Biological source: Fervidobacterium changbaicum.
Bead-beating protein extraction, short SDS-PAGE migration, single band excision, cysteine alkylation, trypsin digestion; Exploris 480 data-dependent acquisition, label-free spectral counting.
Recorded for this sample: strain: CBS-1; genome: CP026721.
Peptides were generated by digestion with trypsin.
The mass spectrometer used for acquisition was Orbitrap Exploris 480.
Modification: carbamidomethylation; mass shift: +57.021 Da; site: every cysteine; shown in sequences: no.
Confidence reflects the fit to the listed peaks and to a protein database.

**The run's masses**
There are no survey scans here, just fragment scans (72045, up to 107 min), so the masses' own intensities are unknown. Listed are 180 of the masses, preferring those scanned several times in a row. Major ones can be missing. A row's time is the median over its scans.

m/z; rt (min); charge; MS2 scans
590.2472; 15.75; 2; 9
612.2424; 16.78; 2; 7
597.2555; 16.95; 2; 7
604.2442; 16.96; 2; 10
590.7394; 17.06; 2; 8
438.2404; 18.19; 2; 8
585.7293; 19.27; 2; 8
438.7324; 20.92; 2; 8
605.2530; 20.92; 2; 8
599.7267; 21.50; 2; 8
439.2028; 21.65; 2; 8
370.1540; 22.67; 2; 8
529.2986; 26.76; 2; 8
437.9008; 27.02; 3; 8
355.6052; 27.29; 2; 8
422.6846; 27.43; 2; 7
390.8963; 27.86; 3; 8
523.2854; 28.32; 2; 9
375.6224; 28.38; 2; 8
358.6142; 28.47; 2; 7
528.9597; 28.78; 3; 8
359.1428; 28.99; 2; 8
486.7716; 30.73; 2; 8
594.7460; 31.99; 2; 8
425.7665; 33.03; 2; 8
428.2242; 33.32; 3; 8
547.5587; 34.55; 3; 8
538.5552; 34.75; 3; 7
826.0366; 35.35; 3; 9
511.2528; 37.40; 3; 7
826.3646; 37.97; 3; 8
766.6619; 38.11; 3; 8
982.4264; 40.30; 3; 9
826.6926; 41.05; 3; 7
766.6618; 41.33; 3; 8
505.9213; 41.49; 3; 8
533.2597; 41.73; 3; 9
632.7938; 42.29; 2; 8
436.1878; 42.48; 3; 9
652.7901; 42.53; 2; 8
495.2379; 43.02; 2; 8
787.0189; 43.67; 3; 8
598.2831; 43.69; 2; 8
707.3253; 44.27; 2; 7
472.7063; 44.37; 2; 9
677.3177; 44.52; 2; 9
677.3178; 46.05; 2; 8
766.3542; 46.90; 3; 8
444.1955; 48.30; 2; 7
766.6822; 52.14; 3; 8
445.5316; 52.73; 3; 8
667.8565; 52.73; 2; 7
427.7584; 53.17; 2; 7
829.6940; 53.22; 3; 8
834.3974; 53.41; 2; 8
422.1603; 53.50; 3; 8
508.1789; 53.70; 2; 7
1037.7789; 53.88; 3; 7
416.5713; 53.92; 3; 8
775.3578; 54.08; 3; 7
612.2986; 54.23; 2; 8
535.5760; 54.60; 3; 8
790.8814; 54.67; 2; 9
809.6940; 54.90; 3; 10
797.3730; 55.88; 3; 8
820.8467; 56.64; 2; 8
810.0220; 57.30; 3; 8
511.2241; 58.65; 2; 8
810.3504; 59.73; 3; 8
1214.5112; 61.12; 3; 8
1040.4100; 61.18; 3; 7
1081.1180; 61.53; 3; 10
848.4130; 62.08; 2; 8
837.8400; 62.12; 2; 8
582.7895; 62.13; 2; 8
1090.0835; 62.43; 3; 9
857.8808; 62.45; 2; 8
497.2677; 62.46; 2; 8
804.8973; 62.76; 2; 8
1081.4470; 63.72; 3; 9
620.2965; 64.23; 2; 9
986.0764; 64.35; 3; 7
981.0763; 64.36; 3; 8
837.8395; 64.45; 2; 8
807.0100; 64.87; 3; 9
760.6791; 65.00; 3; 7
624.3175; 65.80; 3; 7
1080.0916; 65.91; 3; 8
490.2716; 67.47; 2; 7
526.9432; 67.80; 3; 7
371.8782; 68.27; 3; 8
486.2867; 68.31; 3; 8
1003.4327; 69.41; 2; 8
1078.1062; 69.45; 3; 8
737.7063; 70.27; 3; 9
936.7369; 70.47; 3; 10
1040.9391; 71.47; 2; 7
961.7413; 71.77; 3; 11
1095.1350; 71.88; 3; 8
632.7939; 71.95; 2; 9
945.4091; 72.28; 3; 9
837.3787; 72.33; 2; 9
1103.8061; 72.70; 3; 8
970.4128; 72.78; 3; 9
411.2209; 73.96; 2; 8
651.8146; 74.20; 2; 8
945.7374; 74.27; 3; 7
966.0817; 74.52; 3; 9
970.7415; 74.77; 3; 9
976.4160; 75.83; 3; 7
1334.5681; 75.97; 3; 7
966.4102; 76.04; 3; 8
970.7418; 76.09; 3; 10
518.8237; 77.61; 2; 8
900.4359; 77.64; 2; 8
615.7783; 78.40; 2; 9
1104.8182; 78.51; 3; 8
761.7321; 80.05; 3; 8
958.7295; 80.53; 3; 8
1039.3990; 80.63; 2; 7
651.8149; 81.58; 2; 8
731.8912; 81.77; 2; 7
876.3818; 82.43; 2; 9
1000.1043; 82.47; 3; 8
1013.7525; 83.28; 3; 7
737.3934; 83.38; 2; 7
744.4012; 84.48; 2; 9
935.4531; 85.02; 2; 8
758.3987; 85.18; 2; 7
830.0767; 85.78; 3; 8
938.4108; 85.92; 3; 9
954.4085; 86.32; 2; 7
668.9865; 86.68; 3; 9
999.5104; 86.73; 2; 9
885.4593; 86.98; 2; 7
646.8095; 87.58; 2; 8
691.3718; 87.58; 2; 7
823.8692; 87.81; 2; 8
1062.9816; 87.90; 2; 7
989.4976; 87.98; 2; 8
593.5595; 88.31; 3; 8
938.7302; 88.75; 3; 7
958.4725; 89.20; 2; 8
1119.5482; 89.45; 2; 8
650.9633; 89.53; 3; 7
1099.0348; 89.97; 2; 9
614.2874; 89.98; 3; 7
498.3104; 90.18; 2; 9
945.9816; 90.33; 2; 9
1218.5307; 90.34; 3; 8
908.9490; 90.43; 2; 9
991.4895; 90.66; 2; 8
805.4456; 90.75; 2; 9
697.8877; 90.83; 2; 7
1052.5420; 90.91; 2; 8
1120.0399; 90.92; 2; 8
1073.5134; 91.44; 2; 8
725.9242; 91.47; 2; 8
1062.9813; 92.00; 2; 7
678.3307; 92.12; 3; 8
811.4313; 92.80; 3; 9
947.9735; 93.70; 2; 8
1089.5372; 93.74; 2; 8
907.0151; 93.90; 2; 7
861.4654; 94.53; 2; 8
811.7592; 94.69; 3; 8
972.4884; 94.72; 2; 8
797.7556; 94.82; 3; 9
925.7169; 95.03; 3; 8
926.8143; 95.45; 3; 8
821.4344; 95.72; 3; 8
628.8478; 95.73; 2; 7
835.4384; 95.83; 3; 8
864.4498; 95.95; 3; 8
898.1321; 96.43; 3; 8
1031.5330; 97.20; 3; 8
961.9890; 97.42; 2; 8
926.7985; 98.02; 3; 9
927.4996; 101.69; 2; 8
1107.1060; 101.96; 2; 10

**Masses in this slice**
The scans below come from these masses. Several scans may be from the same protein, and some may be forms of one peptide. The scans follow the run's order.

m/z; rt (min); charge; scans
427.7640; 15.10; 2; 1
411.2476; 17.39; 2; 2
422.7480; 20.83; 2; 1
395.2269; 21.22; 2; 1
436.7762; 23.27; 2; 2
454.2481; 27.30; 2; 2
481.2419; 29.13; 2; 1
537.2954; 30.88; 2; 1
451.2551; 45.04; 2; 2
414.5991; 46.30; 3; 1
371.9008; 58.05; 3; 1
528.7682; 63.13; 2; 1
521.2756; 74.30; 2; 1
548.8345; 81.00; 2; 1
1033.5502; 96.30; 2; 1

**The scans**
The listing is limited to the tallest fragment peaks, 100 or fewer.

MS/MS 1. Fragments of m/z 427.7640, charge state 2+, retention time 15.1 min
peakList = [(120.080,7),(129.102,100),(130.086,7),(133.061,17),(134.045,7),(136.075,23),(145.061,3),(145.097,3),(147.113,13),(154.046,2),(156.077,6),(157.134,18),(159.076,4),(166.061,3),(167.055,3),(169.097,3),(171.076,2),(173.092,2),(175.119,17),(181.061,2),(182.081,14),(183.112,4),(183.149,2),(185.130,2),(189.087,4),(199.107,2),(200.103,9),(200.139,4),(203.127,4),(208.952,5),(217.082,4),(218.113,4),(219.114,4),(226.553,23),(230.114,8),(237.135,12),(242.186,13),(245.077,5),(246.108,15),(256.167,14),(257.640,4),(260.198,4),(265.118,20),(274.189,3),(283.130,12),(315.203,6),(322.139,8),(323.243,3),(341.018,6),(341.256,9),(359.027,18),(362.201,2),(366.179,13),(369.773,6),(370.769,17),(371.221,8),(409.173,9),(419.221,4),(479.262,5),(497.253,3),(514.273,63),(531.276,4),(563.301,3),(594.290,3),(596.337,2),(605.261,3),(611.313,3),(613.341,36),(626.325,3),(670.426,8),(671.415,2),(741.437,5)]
Assigned peaks: no assignments
Assignment: no confident match

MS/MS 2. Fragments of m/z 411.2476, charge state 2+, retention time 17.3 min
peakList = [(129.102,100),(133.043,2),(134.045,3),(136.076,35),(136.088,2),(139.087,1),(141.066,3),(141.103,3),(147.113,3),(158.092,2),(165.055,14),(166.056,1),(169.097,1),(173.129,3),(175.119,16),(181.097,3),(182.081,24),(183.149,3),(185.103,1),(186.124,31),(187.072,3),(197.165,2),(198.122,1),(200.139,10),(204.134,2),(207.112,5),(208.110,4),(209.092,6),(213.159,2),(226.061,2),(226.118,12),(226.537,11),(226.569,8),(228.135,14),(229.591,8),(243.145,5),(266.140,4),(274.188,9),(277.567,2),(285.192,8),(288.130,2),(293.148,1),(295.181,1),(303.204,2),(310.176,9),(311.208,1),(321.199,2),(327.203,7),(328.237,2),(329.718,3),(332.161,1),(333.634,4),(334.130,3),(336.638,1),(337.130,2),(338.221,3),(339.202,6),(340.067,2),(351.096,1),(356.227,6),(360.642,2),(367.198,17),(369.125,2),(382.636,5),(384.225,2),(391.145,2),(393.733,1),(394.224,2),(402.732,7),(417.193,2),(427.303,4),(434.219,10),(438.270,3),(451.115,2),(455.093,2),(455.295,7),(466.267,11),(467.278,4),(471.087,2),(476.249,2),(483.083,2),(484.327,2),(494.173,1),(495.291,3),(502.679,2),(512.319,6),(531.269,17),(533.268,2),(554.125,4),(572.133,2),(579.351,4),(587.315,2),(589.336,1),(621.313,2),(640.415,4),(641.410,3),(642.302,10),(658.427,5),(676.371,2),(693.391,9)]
Assigned peaks: {"y1-H2O": 129.102, "immonium Y": 136.076, "y2-H2O": 186.124, "y3": 367.198, "b3": 228.135, "y4": 466.267, "a3": 200.139, "int(GKV)": 285.192, "b5": 455.295, "precursor-NH3 2+": 402.732, "b4": 356.227, "b4-NH3": 339.202, "a5": 427.303, "b5-NH3": 438.270, "b4-H2O": 338.221, "y1": 147.113, "y2": 204.134, "a4": 328.237}
Assignment: VAGKVYGK
Confidence: tentative, 45%
Alternative assignments: something else [tentative, 55%]
Source protein: Translation initiation factor IF-2 (infB, A0ABX5QTG2), if the peptide is right

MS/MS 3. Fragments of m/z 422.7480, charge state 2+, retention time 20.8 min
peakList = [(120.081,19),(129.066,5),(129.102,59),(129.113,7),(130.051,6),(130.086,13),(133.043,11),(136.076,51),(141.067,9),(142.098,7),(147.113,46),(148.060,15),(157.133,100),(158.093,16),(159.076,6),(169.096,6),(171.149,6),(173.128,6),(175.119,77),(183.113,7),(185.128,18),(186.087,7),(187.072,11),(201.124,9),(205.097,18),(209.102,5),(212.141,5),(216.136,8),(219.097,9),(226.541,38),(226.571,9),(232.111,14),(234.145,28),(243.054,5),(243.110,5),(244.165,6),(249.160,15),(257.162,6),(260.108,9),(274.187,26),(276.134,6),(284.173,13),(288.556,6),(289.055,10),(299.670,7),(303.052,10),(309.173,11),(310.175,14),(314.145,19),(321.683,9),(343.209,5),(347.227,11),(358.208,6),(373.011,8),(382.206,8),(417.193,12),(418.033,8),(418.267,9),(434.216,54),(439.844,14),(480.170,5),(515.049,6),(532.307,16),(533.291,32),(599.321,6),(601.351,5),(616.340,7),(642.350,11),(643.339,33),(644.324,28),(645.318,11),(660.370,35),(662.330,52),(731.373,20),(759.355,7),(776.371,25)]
Assigned peaks: {"a2": 157.133, "y1-H2O": 129.102, "y1": 147.113, "y6": 660.370, "y6-NH3": 643.339, "y2": 234.145, "int(QNA)": 314.145, "b2": 185.128, "y5": 532.307, "y1-NH3": 130.086, "y6-H2O": 642.350, "y3": 347.227, "y6-H2O 2+": 321.683, "y4-NH3 2+": 201.124, "y4": 418.267, "y2-H2O": 216.136}
Assignment: ALQNAISK
Confidence: firm, 99%
Source protein: Translation initiation factor IF-2 (infB, A0ABX5QTG2)

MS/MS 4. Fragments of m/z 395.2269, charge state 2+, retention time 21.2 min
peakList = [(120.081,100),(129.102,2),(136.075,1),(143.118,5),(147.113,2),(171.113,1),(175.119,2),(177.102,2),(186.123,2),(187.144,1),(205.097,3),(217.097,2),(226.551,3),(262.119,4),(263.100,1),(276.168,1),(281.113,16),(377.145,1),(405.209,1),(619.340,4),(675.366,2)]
Assigned peaks: {"a2": 143.118, "y5": 619.340, "y1": 175.119, "y3": 405.209, "b2": 171.113, "y2": 276.168}
Assignment: AVTIETR
Confidence: good, 90%
Source protein: Translation initiation factor IF-2 (infB, A0ABX5QTG2)

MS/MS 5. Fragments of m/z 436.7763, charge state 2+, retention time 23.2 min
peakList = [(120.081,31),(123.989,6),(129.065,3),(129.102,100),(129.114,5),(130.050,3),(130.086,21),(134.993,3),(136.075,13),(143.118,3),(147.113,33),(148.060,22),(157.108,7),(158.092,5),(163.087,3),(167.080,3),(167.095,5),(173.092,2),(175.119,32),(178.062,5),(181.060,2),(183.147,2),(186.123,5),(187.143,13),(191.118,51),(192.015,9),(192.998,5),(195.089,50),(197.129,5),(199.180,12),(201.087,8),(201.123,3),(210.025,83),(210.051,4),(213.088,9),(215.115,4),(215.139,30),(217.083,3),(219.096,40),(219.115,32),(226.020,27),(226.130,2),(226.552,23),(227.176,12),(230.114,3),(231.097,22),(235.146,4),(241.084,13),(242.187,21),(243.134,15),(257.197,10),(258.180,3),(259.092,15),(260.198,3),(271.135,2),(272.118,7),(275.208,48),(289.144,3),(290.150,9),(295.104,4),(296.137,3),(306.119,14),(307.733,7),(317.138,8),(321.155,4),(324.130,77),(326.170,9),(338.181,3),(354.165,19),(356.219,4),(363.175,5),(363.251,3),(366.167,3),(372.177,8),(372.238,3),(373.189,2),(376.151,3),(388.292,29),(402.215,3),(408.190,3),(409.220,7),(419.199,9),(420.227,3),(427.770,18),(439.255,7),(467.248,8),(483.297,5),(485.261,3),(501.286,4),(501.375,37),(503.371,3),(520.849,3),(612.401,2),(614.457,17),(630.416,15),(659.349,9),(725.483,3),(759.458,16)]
Assigned peaks: {"y1-H2O": 129.102, "y2": 275.208, "y4": 501.375, "y1": 147.113, "a2": 215.139, "y3": 388.292, "y1-NH3": 130.086, "b3-H2O": 354.165, "precursor-H2O 2+": 427.770, "y6": 759.458, "y5": 630.416, "b2": 243.134, "y2-H2O": 257.197, "b3": 372.177, "b4-H2O": 467.248, "int(EIL)": 356.219, "b4": 485.261, "y2-NH3": 258.180, "y5-H2O": 612.401}
Assignment: LEEILKK
Confidence: good, 90%
Source protein: Translation initiation factor IF-2 (infB, A0ABX5QTG2)

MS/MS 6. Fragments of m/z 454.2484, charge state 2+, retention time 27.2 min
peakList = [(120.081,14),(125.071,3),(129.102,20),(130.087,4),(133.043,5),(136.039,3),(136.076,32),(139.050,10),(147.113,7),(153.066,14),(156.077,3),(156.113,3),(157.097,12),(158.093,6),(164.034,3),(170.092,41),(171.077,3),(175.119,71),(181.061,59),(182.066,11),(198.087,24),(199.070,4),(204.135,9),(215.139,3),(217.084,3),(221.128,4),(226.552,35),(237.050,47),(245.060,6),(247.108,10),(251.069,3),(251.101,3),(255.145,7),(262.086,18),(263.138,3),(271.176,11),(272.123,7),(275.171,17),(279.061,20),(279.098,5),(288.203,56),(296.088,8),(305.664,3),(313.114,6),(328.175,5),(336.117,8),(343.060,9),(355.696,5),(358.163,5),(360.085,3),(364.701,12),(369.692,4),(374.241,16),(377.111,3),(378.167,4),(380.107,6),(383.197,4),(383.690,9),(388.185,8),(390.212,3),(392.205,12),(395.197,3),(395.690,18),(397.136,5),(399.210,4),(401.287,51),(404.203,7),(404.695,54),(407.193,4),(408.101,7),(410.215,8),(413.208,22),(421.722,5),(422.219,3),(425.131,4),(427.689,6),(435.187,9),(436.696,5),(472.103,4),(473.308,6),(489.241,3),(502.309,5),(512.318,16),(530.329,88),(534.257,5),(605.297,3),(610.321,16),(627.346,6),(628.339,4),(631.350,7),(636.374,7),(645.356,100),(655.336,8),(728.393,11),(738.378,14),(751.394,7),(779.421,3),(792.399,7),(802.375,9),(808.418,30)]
Assigned peaks: {"immonium Y": 136.076, "y8": 808.418, "a2": 129.102, "y3": 275.171, "y4": 374.241, "b2": 157.097, "b4": 435.187, "y2": 204.135, "y7": 751.394, "y6": 636.374, "y1": 147.113, "b3": 272.123, "y5": 473.308, "b5": 534.257, "y1-NH3": 130.087, "a4": 407.193}
Assignment: VGDYVVAGK
Confidence: good, 90%
Source protein: Translation initiation factor IF-2 (infB, A0ABX5QTG2)
Likely co-fragmented peptide: NM[Oxidation]DEILR, charge 2, m/z 453.72; its peaks: y1 175.119, b2 262.086, y2 288.203, b3 377.111, y3 401.287, y4 530.329, y5 645.356

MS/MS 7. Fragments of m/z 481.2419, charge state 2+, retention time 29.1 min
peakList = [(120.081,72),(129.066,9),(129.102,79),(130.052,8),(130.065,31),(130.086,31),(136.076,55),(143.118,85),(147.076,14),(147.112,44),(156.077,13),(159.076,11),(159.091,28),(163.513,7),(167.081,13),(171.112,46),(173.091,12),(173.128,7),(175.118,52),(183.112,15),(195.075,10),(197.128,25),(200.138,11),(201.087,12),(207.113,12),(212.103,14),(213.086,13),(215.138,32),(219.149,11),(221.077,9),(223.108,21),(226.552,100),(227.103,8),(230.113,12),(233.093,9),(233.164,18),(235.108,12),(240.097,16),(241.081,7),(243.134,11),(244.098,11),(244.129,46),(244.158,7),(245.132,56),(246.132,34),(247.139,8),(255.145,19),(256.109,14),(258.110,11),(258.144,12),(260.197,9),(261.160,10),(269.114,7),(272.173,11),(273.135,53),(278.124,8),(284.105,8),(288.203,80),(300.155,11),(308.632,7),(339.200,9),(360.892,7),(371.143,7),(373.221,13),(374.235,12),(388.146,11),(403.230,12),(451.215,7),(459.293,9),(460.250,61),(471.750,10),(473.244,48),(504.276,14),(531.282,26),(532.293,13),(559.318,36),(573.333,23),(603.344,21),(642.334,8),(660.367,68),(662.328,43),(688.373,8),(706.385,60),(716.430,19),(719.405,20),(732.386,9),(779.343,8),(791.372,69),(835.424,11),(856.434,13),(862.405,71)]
Assigned peaks: {"a2": 143.118, "y2": 288.203, "y7": 862.405, "y6": 791.372, "y1": 175.118, "b2": 171.112, "y5": 662.328, "y4": 531.282, "y3": 403.230, "b3": 300.155}
Assignment: VAEMQDIR
Confidence: firm, 99%
Source protein: Translation initiation factor IF-2 (infB, A0ABX5QTG2)

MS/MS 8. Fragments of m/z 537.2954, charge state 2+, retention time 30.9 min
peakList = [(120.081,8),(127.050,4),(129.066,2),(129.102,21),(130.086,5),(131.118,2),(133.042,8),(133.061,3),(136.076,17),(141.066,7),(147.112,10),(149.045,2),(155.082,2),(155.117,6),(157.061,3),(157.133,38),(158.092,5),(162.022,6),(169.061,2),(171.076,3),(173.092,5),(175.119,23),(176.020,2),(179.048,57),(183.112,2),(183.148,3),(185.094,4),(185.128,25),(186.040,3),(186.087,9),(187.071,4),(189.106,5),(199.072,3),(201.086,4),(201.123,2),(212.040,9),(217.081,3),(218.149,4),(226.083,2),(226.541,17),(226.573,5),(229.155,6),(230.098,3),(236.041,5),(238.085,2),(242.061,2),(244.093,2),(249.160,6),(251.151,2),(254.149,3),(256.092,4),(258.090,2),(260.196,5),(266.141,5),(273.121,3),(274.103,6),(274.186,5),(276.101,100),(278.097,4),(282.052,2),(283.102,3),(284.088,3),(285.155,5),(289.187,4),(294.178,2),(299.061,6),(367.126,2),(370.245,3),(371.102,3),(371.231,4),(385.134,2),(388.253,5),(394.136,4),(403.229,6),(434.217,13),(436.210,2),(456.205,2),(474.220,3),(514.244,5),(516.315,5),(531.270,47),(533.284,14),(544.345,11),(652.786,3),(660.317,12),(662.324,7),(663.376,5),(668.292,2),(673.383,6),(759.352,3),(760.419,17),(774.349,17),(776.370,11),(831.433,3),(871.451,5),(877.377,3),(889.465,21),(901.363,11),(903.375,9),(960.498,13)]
Assigned peaks: {"a2": 157.133, "b2": 185.128, "y1-H2O": 129.102, "y8": 889.465, "y7": 760.419, "y9": 960.498, "y5": 544.345, "y1": 147.112, "int(SEG)": 274.103, "y6": 673.383, "y1-NH3": 130.086, "y3": 388.253, "int(GVQ)": 285.155, "y2": 260.196, "y8-H2O": 871.451, "int(SEG-H2O)": 256.092, "y3-NH3": 371.231, "y3-H2O": 370.245}
Assignment: LAESEGVQIK
Confidence: firm, 99%
Source protein: Translation initiation factor IF-2 (infB, A0ABX5QTG2)

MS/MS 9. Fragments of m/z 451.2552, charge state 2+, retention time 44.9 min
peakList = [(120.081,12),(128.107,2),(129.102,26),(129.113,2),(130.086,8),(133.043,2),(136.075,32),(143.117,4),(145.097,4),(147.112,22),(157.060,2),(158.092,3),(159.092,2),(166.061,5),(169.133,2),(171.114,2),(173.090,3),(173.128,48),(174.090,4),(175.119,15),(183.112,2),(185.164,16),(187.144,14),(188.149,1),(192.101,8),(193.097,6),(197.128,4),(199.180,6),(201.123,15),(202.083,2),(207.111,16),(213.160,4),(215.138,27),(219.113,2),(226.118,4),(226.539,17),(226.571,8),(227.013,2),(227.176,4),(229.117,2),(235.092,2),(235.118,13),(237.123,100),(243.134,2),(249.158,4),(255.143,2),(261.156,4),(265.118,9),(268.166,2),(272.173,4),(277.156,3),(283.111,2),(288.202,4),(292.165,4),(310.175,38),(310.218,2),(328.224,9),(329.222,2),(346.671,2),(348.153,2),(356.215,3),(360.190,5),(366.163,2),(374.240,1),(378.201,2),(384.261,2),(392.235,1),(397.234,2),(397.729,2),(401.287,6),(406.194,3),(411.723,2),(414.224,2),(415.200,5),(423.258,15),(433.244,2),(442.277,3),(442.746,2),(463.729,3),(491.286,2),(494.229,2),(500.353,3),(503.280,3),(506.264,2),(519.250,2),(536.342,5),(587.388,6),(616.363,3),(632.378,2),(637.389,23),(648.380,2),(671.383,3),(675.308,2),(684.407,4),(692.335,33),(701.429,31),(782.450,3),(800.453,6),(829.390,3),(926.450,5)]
Assigned peaks: {"a2": 237.123, "y2": 310.175, "immonium Y": 136.075, "y1-H2O": 129.102, "y5": 637.389, "y1": 147.112, "y3": 423.258, "b2": 265.118, "int(TII)": 328.224, "y1-NH3": 130.086, "y6": 800.453, "y4": 536.342, "int(YTI-H2O)": 360.190, "y2-H2O": 292.165, "b3": 366.163, "b3-H2O": 348.153, "int(YTII)": 491.286, "int(YTI)": 378.201}
Assignment: TYTIIYK
Confidence: firm, 99%
Source protein: Translation initiation factor IF-2 (infB, A0ABX5QTG2)

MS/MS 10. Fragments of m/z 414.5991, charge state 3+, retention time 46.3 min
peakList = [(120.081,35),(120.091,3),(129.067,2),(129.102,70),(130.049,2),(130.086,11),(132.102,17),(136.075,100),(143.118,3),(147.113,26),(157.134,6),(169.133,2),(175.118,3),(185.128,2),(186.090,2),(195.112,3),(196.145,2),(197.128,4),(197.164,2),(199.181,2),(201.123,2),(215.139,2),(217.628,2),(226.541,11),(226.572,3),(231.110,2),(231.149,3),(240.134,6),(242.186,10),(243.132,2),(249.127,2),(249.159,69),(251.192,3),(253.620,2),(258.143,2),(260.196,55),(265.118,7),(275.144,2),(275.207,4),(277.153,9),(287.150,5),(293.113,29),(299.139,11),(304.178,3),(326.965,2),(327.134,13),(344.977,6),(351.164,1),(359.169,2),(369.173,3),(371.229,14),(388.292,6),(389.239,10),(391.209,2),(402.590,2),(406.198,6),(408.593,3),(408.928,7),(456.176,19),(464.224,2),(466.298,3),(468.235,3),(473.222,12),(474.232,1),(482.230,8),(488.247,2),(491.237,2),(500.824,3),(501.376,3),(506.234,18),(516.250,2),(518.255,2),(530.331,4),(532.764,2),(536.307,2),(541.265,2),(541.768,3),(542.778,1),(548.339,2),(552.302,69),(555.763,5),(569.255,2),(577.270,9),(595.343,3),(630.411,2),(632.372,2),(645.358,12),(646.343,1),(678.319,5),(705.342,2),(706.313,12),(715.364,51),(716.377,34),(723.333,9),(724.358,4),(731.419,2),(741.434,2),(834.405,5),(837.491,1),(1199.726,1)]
Against scan 5, the neutral mass is about 369.24 Da heavier. Shared peaks include that scan's y1, y2, y3, y4 and y5.
Assigned peaks: {"y1-H2O": 129.102, "y1": 147.113, "y6-H2O 2+": 371.229, "y1-NH3": 130.086, "precursor-NH3 3+": 408.928, "y3": 388.292, "y2": 275.207, "y4": 501.376, "precursor-H2O 3+": 408.593, "y8 2+": 500.824, "b4-NH3": 466.298, "y4 2+": 251.192, "b5-NH3": 595.343, "y5": 630.411, "b9 2+": 548.339}
Assignment: QIKLEEILKK
Confidence: good, 90%
Source protein: Translation initiation factor IF-2 (infB, A0ABX5QTG2)

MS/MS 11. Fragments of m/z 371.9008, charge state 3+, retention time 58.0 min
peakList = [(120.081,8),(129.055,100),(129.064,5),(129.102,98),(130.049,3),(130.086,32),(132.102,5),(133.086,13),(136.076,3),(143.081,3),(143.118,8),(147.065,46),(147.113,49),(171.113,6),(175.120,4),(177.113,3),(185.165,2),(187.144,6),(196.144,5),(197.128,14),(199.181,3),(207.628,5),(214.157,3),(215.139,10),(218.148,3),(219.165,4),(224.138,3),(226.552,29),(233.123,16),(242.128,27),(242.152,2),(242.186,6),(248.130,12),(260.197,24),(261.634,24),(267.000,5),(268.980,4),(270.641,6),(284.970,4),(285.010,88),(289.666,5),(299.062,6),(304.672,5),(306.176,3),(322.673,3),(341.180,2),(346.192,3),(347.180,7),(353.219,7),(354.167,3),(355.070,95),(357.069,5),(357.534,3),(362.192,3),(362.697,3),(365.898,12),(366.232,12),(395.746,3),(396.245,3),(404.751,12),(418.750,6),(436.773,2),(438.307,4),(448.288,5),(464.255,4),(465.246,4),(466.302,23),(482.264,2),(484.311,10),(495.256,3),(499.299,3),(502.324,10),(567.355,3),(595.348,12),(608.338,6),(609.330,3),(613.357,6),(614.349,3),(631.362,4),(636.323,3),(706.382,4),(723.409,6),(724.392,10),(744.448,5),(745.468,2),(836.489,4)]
Against scan 10, the neutral mass is about 128.09 Da lighter. The peaks in common include that scan's y1. Shifted by that mass, divided by the ion's charge: that scan's y3 to 260.197 (y2 here), y4 2+ to 187.144 (y3 2+ here), y5 to 502.324 (y4 here), y8 2+ to 436.773 (y7 2+ here).
Assigned peaks: {"y1-H2O": 129.102, "y1": 147.113, "y1-NH3": 130.086, "y2": 260.197, "b4-NH3": 466.302, "precursor-H2O 3+ M+1": 366.232, "b5-NH3": 595.348, "precursor-H2O 3+": 365.898, "b6-NH3": 724.392, "y4-H2O": 484.311, "y4": 502.324, "b3-NH3": 353.219, "b6-H2O": 723.409, "y5-H2O": 613.357, "b7-H2O 2+": 418.750, "y3 2+": 187.144, "y2-H2O": 242.186, "y6": 744.448, "y5": 631.362, "b7-H2O": 836.489, "b3-NH3 2+": 177.113, "b2-H2O": 224.138, "b6-NH3 2+": 362.697, "a2": 214.157, "y7 2+": 436.773, "b2": 242.152}
Assignment: QIKLEEILK
Confidence: firm, 99%
Source protein: Translation initiation factor IF-2 (infB, A0ABX5QTG2)

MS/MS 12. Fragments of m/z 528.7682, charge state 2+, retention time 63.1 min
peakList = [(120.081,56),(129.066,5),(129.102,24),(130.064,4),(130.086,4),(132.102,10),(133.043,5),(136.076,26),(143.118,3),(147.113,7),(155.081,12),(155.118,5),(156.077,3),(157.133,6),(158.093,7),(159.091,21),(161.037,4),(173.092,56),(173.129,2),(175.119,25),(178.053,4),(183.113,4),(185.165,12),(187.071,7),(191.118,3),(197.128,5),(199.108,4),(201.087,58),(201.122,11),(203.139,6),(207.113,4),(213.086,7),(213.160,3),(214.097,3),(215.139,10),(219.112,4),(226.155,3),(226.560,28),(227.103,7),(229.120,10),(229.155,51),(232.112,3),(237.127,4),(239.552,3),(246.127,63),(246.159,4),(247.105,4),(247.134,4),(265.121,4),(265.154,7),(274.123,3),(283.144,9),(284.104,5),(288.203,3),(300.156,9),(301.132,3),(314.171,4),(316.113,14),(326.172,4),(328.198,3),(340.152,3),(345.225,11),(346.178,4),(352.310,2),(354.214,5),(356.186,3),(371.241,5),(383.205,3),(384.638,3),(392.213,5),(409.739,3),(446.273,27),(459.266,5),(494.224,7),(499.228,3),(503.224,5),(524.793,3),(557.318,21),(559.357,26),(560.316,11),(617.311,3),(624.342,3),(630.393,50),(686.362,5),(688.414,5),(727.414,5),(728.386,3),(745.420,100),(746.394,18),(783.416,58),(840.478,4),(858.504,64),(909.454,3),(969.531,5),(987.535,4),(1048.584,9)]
Assigned peaks: {"a2": 246.127, "y6": 783.416, "y1": 175.119, "immonium W": 159.091, "y4": 557.318, "y1-NH3": 158.093, "a1": 133.043, "y3-NH3": 354.214, "y6 2+": 392.213, "y3": 371.241, "y5": 686.362, "y6-H2O 2+": 383.205, "b2": 274.123}
Assignment: CIPEWPVR
Confidence: firm, 98%
Source protein: Translation initiation factor IF-2 (infB, A0ABX5QTG2)

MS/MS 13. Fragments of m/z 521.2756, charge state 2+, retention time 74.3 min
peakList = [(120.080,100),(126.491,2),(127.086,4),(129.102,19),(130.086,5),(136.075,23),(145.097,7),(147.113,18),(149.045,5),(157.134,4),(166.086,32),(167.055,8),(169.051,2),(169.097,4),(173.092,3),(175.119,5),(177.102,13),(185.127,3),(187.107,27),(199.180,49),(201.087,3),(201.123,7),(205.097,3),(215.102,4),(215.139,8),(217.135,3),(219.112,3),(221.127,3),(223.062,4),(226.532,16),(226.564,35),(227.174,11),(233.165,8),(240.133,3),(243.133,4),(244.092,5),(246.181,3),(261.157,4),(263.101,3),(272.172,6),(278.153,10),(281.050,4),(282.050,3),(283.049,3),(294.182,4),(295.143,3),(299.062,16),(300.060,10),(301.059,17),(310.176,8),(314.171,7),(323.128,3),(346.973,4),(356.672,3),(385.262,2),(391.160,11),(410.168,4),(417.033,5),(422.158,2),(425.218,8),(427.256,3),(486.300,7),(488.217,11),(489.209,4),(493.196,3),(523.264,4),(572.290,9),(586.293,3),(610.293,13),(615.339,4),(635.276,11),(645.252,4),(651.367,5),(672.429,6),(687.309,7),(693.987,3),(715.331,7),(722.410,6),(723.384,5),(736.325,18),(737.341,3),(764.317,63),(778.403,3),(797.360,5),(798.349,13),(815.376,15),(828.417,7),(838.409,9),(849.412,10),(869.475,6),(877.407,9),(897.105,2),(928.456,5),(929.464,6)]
Assigned peaks: {"immonium F": 120.080, "a2": 199.180, "y1-H2O": 129.102, "y1": 147.113, "y6": 815.376, "y6-NH3": 798.349, "b2": 227.174, "int(QDF)": 391.160, "y2": 278.153, "y4": 572.290, "y3": 425.218, "y5": 687.309, "y7": 928.456, "y1-NH3": 130.086, "y6-H2O": 797.360, "int(DFF)": 410.168}
Assignment: IIQDFFMK
Confidence: firm, 99%
Source protein: Translation initiation factor IF-2 (infB, A0ABX5QTG2)

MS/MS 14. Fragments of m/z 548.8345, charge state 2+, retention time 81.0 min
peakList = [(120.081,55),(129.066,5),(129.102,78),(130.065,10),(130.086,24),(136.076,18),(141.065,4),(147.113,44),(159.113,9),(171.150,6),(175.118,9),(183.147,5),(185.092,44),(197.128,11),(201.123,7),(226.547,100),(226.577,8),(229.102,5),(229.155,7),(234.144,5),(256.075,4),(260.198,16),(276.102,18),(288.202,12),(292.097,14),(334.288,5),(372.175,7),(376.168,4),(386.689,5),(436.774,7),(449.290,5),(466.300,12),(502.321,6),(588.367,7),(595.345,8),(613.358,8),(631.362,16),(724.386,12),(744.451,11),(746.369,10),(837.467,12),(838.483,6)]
Compared with scan 11, this peptide measures about 17.03 Da lighter. The peaks in common include scan 11's y1, y2, y4, y5, y6 and y7 2+.
Assigned peaks: {"y1-H2O": 129.102, "y1": 147.113, "y1-NH3": 130.086, "y2": 260.198, "y5": 631.362, "b6": 724.386, "b4": 466.300, "b7": 837.467, "a2": 197.128, "y6": 744.451, "b5": 595.345, "y5-H2O": 613.358, "y7 2+": 436.774, "int(LEE)": 372.175, "y4": 502.321}
Assignment: [Gln->pyro-Glu]-QIKLEEILK
Confidence: firm, 99%
Source protein: Translation initiation factor IF-2 (infB, A0ABX5QTG2)

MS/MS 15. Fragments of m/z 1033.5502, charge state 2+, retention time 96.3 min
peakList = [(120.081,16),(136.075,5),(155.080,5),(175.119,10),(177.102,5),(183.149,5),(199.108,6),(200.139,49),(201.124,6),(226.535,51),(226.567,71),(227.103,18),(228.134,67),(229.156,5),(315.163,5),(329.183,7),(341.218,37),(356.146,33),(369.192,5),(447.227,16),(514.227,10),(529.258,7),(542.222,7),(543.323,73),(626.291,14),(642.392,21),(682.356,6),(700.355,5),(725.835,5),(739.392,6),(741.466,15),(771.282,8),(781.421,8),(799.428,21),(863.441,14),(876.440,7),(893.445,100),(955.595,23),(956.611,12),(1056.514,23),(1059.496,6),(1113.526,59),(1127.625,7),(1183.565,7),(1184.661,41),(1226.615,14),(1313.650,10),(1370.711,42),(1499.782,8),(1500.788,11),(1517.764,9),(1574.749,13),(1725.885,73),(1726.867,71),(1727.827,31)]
Assigned peaks: {"y16": 1725.885, "y5": 543.323, "b2": 228.134, "a2": 200.139, "y12": 1184.661, "b3": 341.218, "int(PEE)": 356.146, "y9": 955.595, "y6": 642.392, "y7": 741.466, "y16 2+": 863.441, "y14 M+1": 1500.788, "y1": 175.119, "y14": 1499.782, "int(PEEW)": 542.222}
Assignment: NLIPEEWGGDTIVVPISAR
Confidence: firm, 99%
Source protein: Translation initiation factor IF-2 (infB, A0ABX5QTG2)

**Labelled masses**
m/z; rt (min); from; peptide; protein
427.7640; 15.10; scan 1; not assigned; -
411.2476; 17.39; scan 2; VAGKVYGK (only a guess); infB, if the peptide is right
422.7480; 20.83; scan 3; ALQNAISK; infB
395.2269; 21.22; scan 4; AVTIETR; infB
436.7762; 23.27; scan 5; LEEILKK; infB
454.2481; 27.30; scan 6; VGDYVVAGK; infB
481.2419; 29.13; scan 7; VAEMQDIR; infB
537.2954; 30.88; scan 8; LAESEGVQIK; infB
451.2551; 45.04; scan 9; TYTIIYK; infB
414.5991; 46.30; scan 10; QIKLEEILKK; infB
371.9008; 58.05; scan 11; QIKLEEILK; infB
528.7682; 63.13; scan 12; CIPEWPVR; infB
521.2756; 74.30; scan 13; IIQDFFMK; infB
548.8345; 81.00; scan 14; [Gln->pyro-Glu]-QIKLEEILK; infB
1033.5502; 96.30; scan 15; NLIPEEWGGDTIVVPISAR; infB

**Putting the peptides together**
- Scans 3, 4, 5, 6, 7, 8, 9, 10, 11, 12, 13, 14 and 15: 12 peptides of Translation initiation factor IF-2 (infB, A0ABX5QTG2). These scans cover residues 103-110, 303-321, 336-358, 378-386, 455-464, 487-494 and 541-557 of its 686 residues. Scan 2 may belong here too.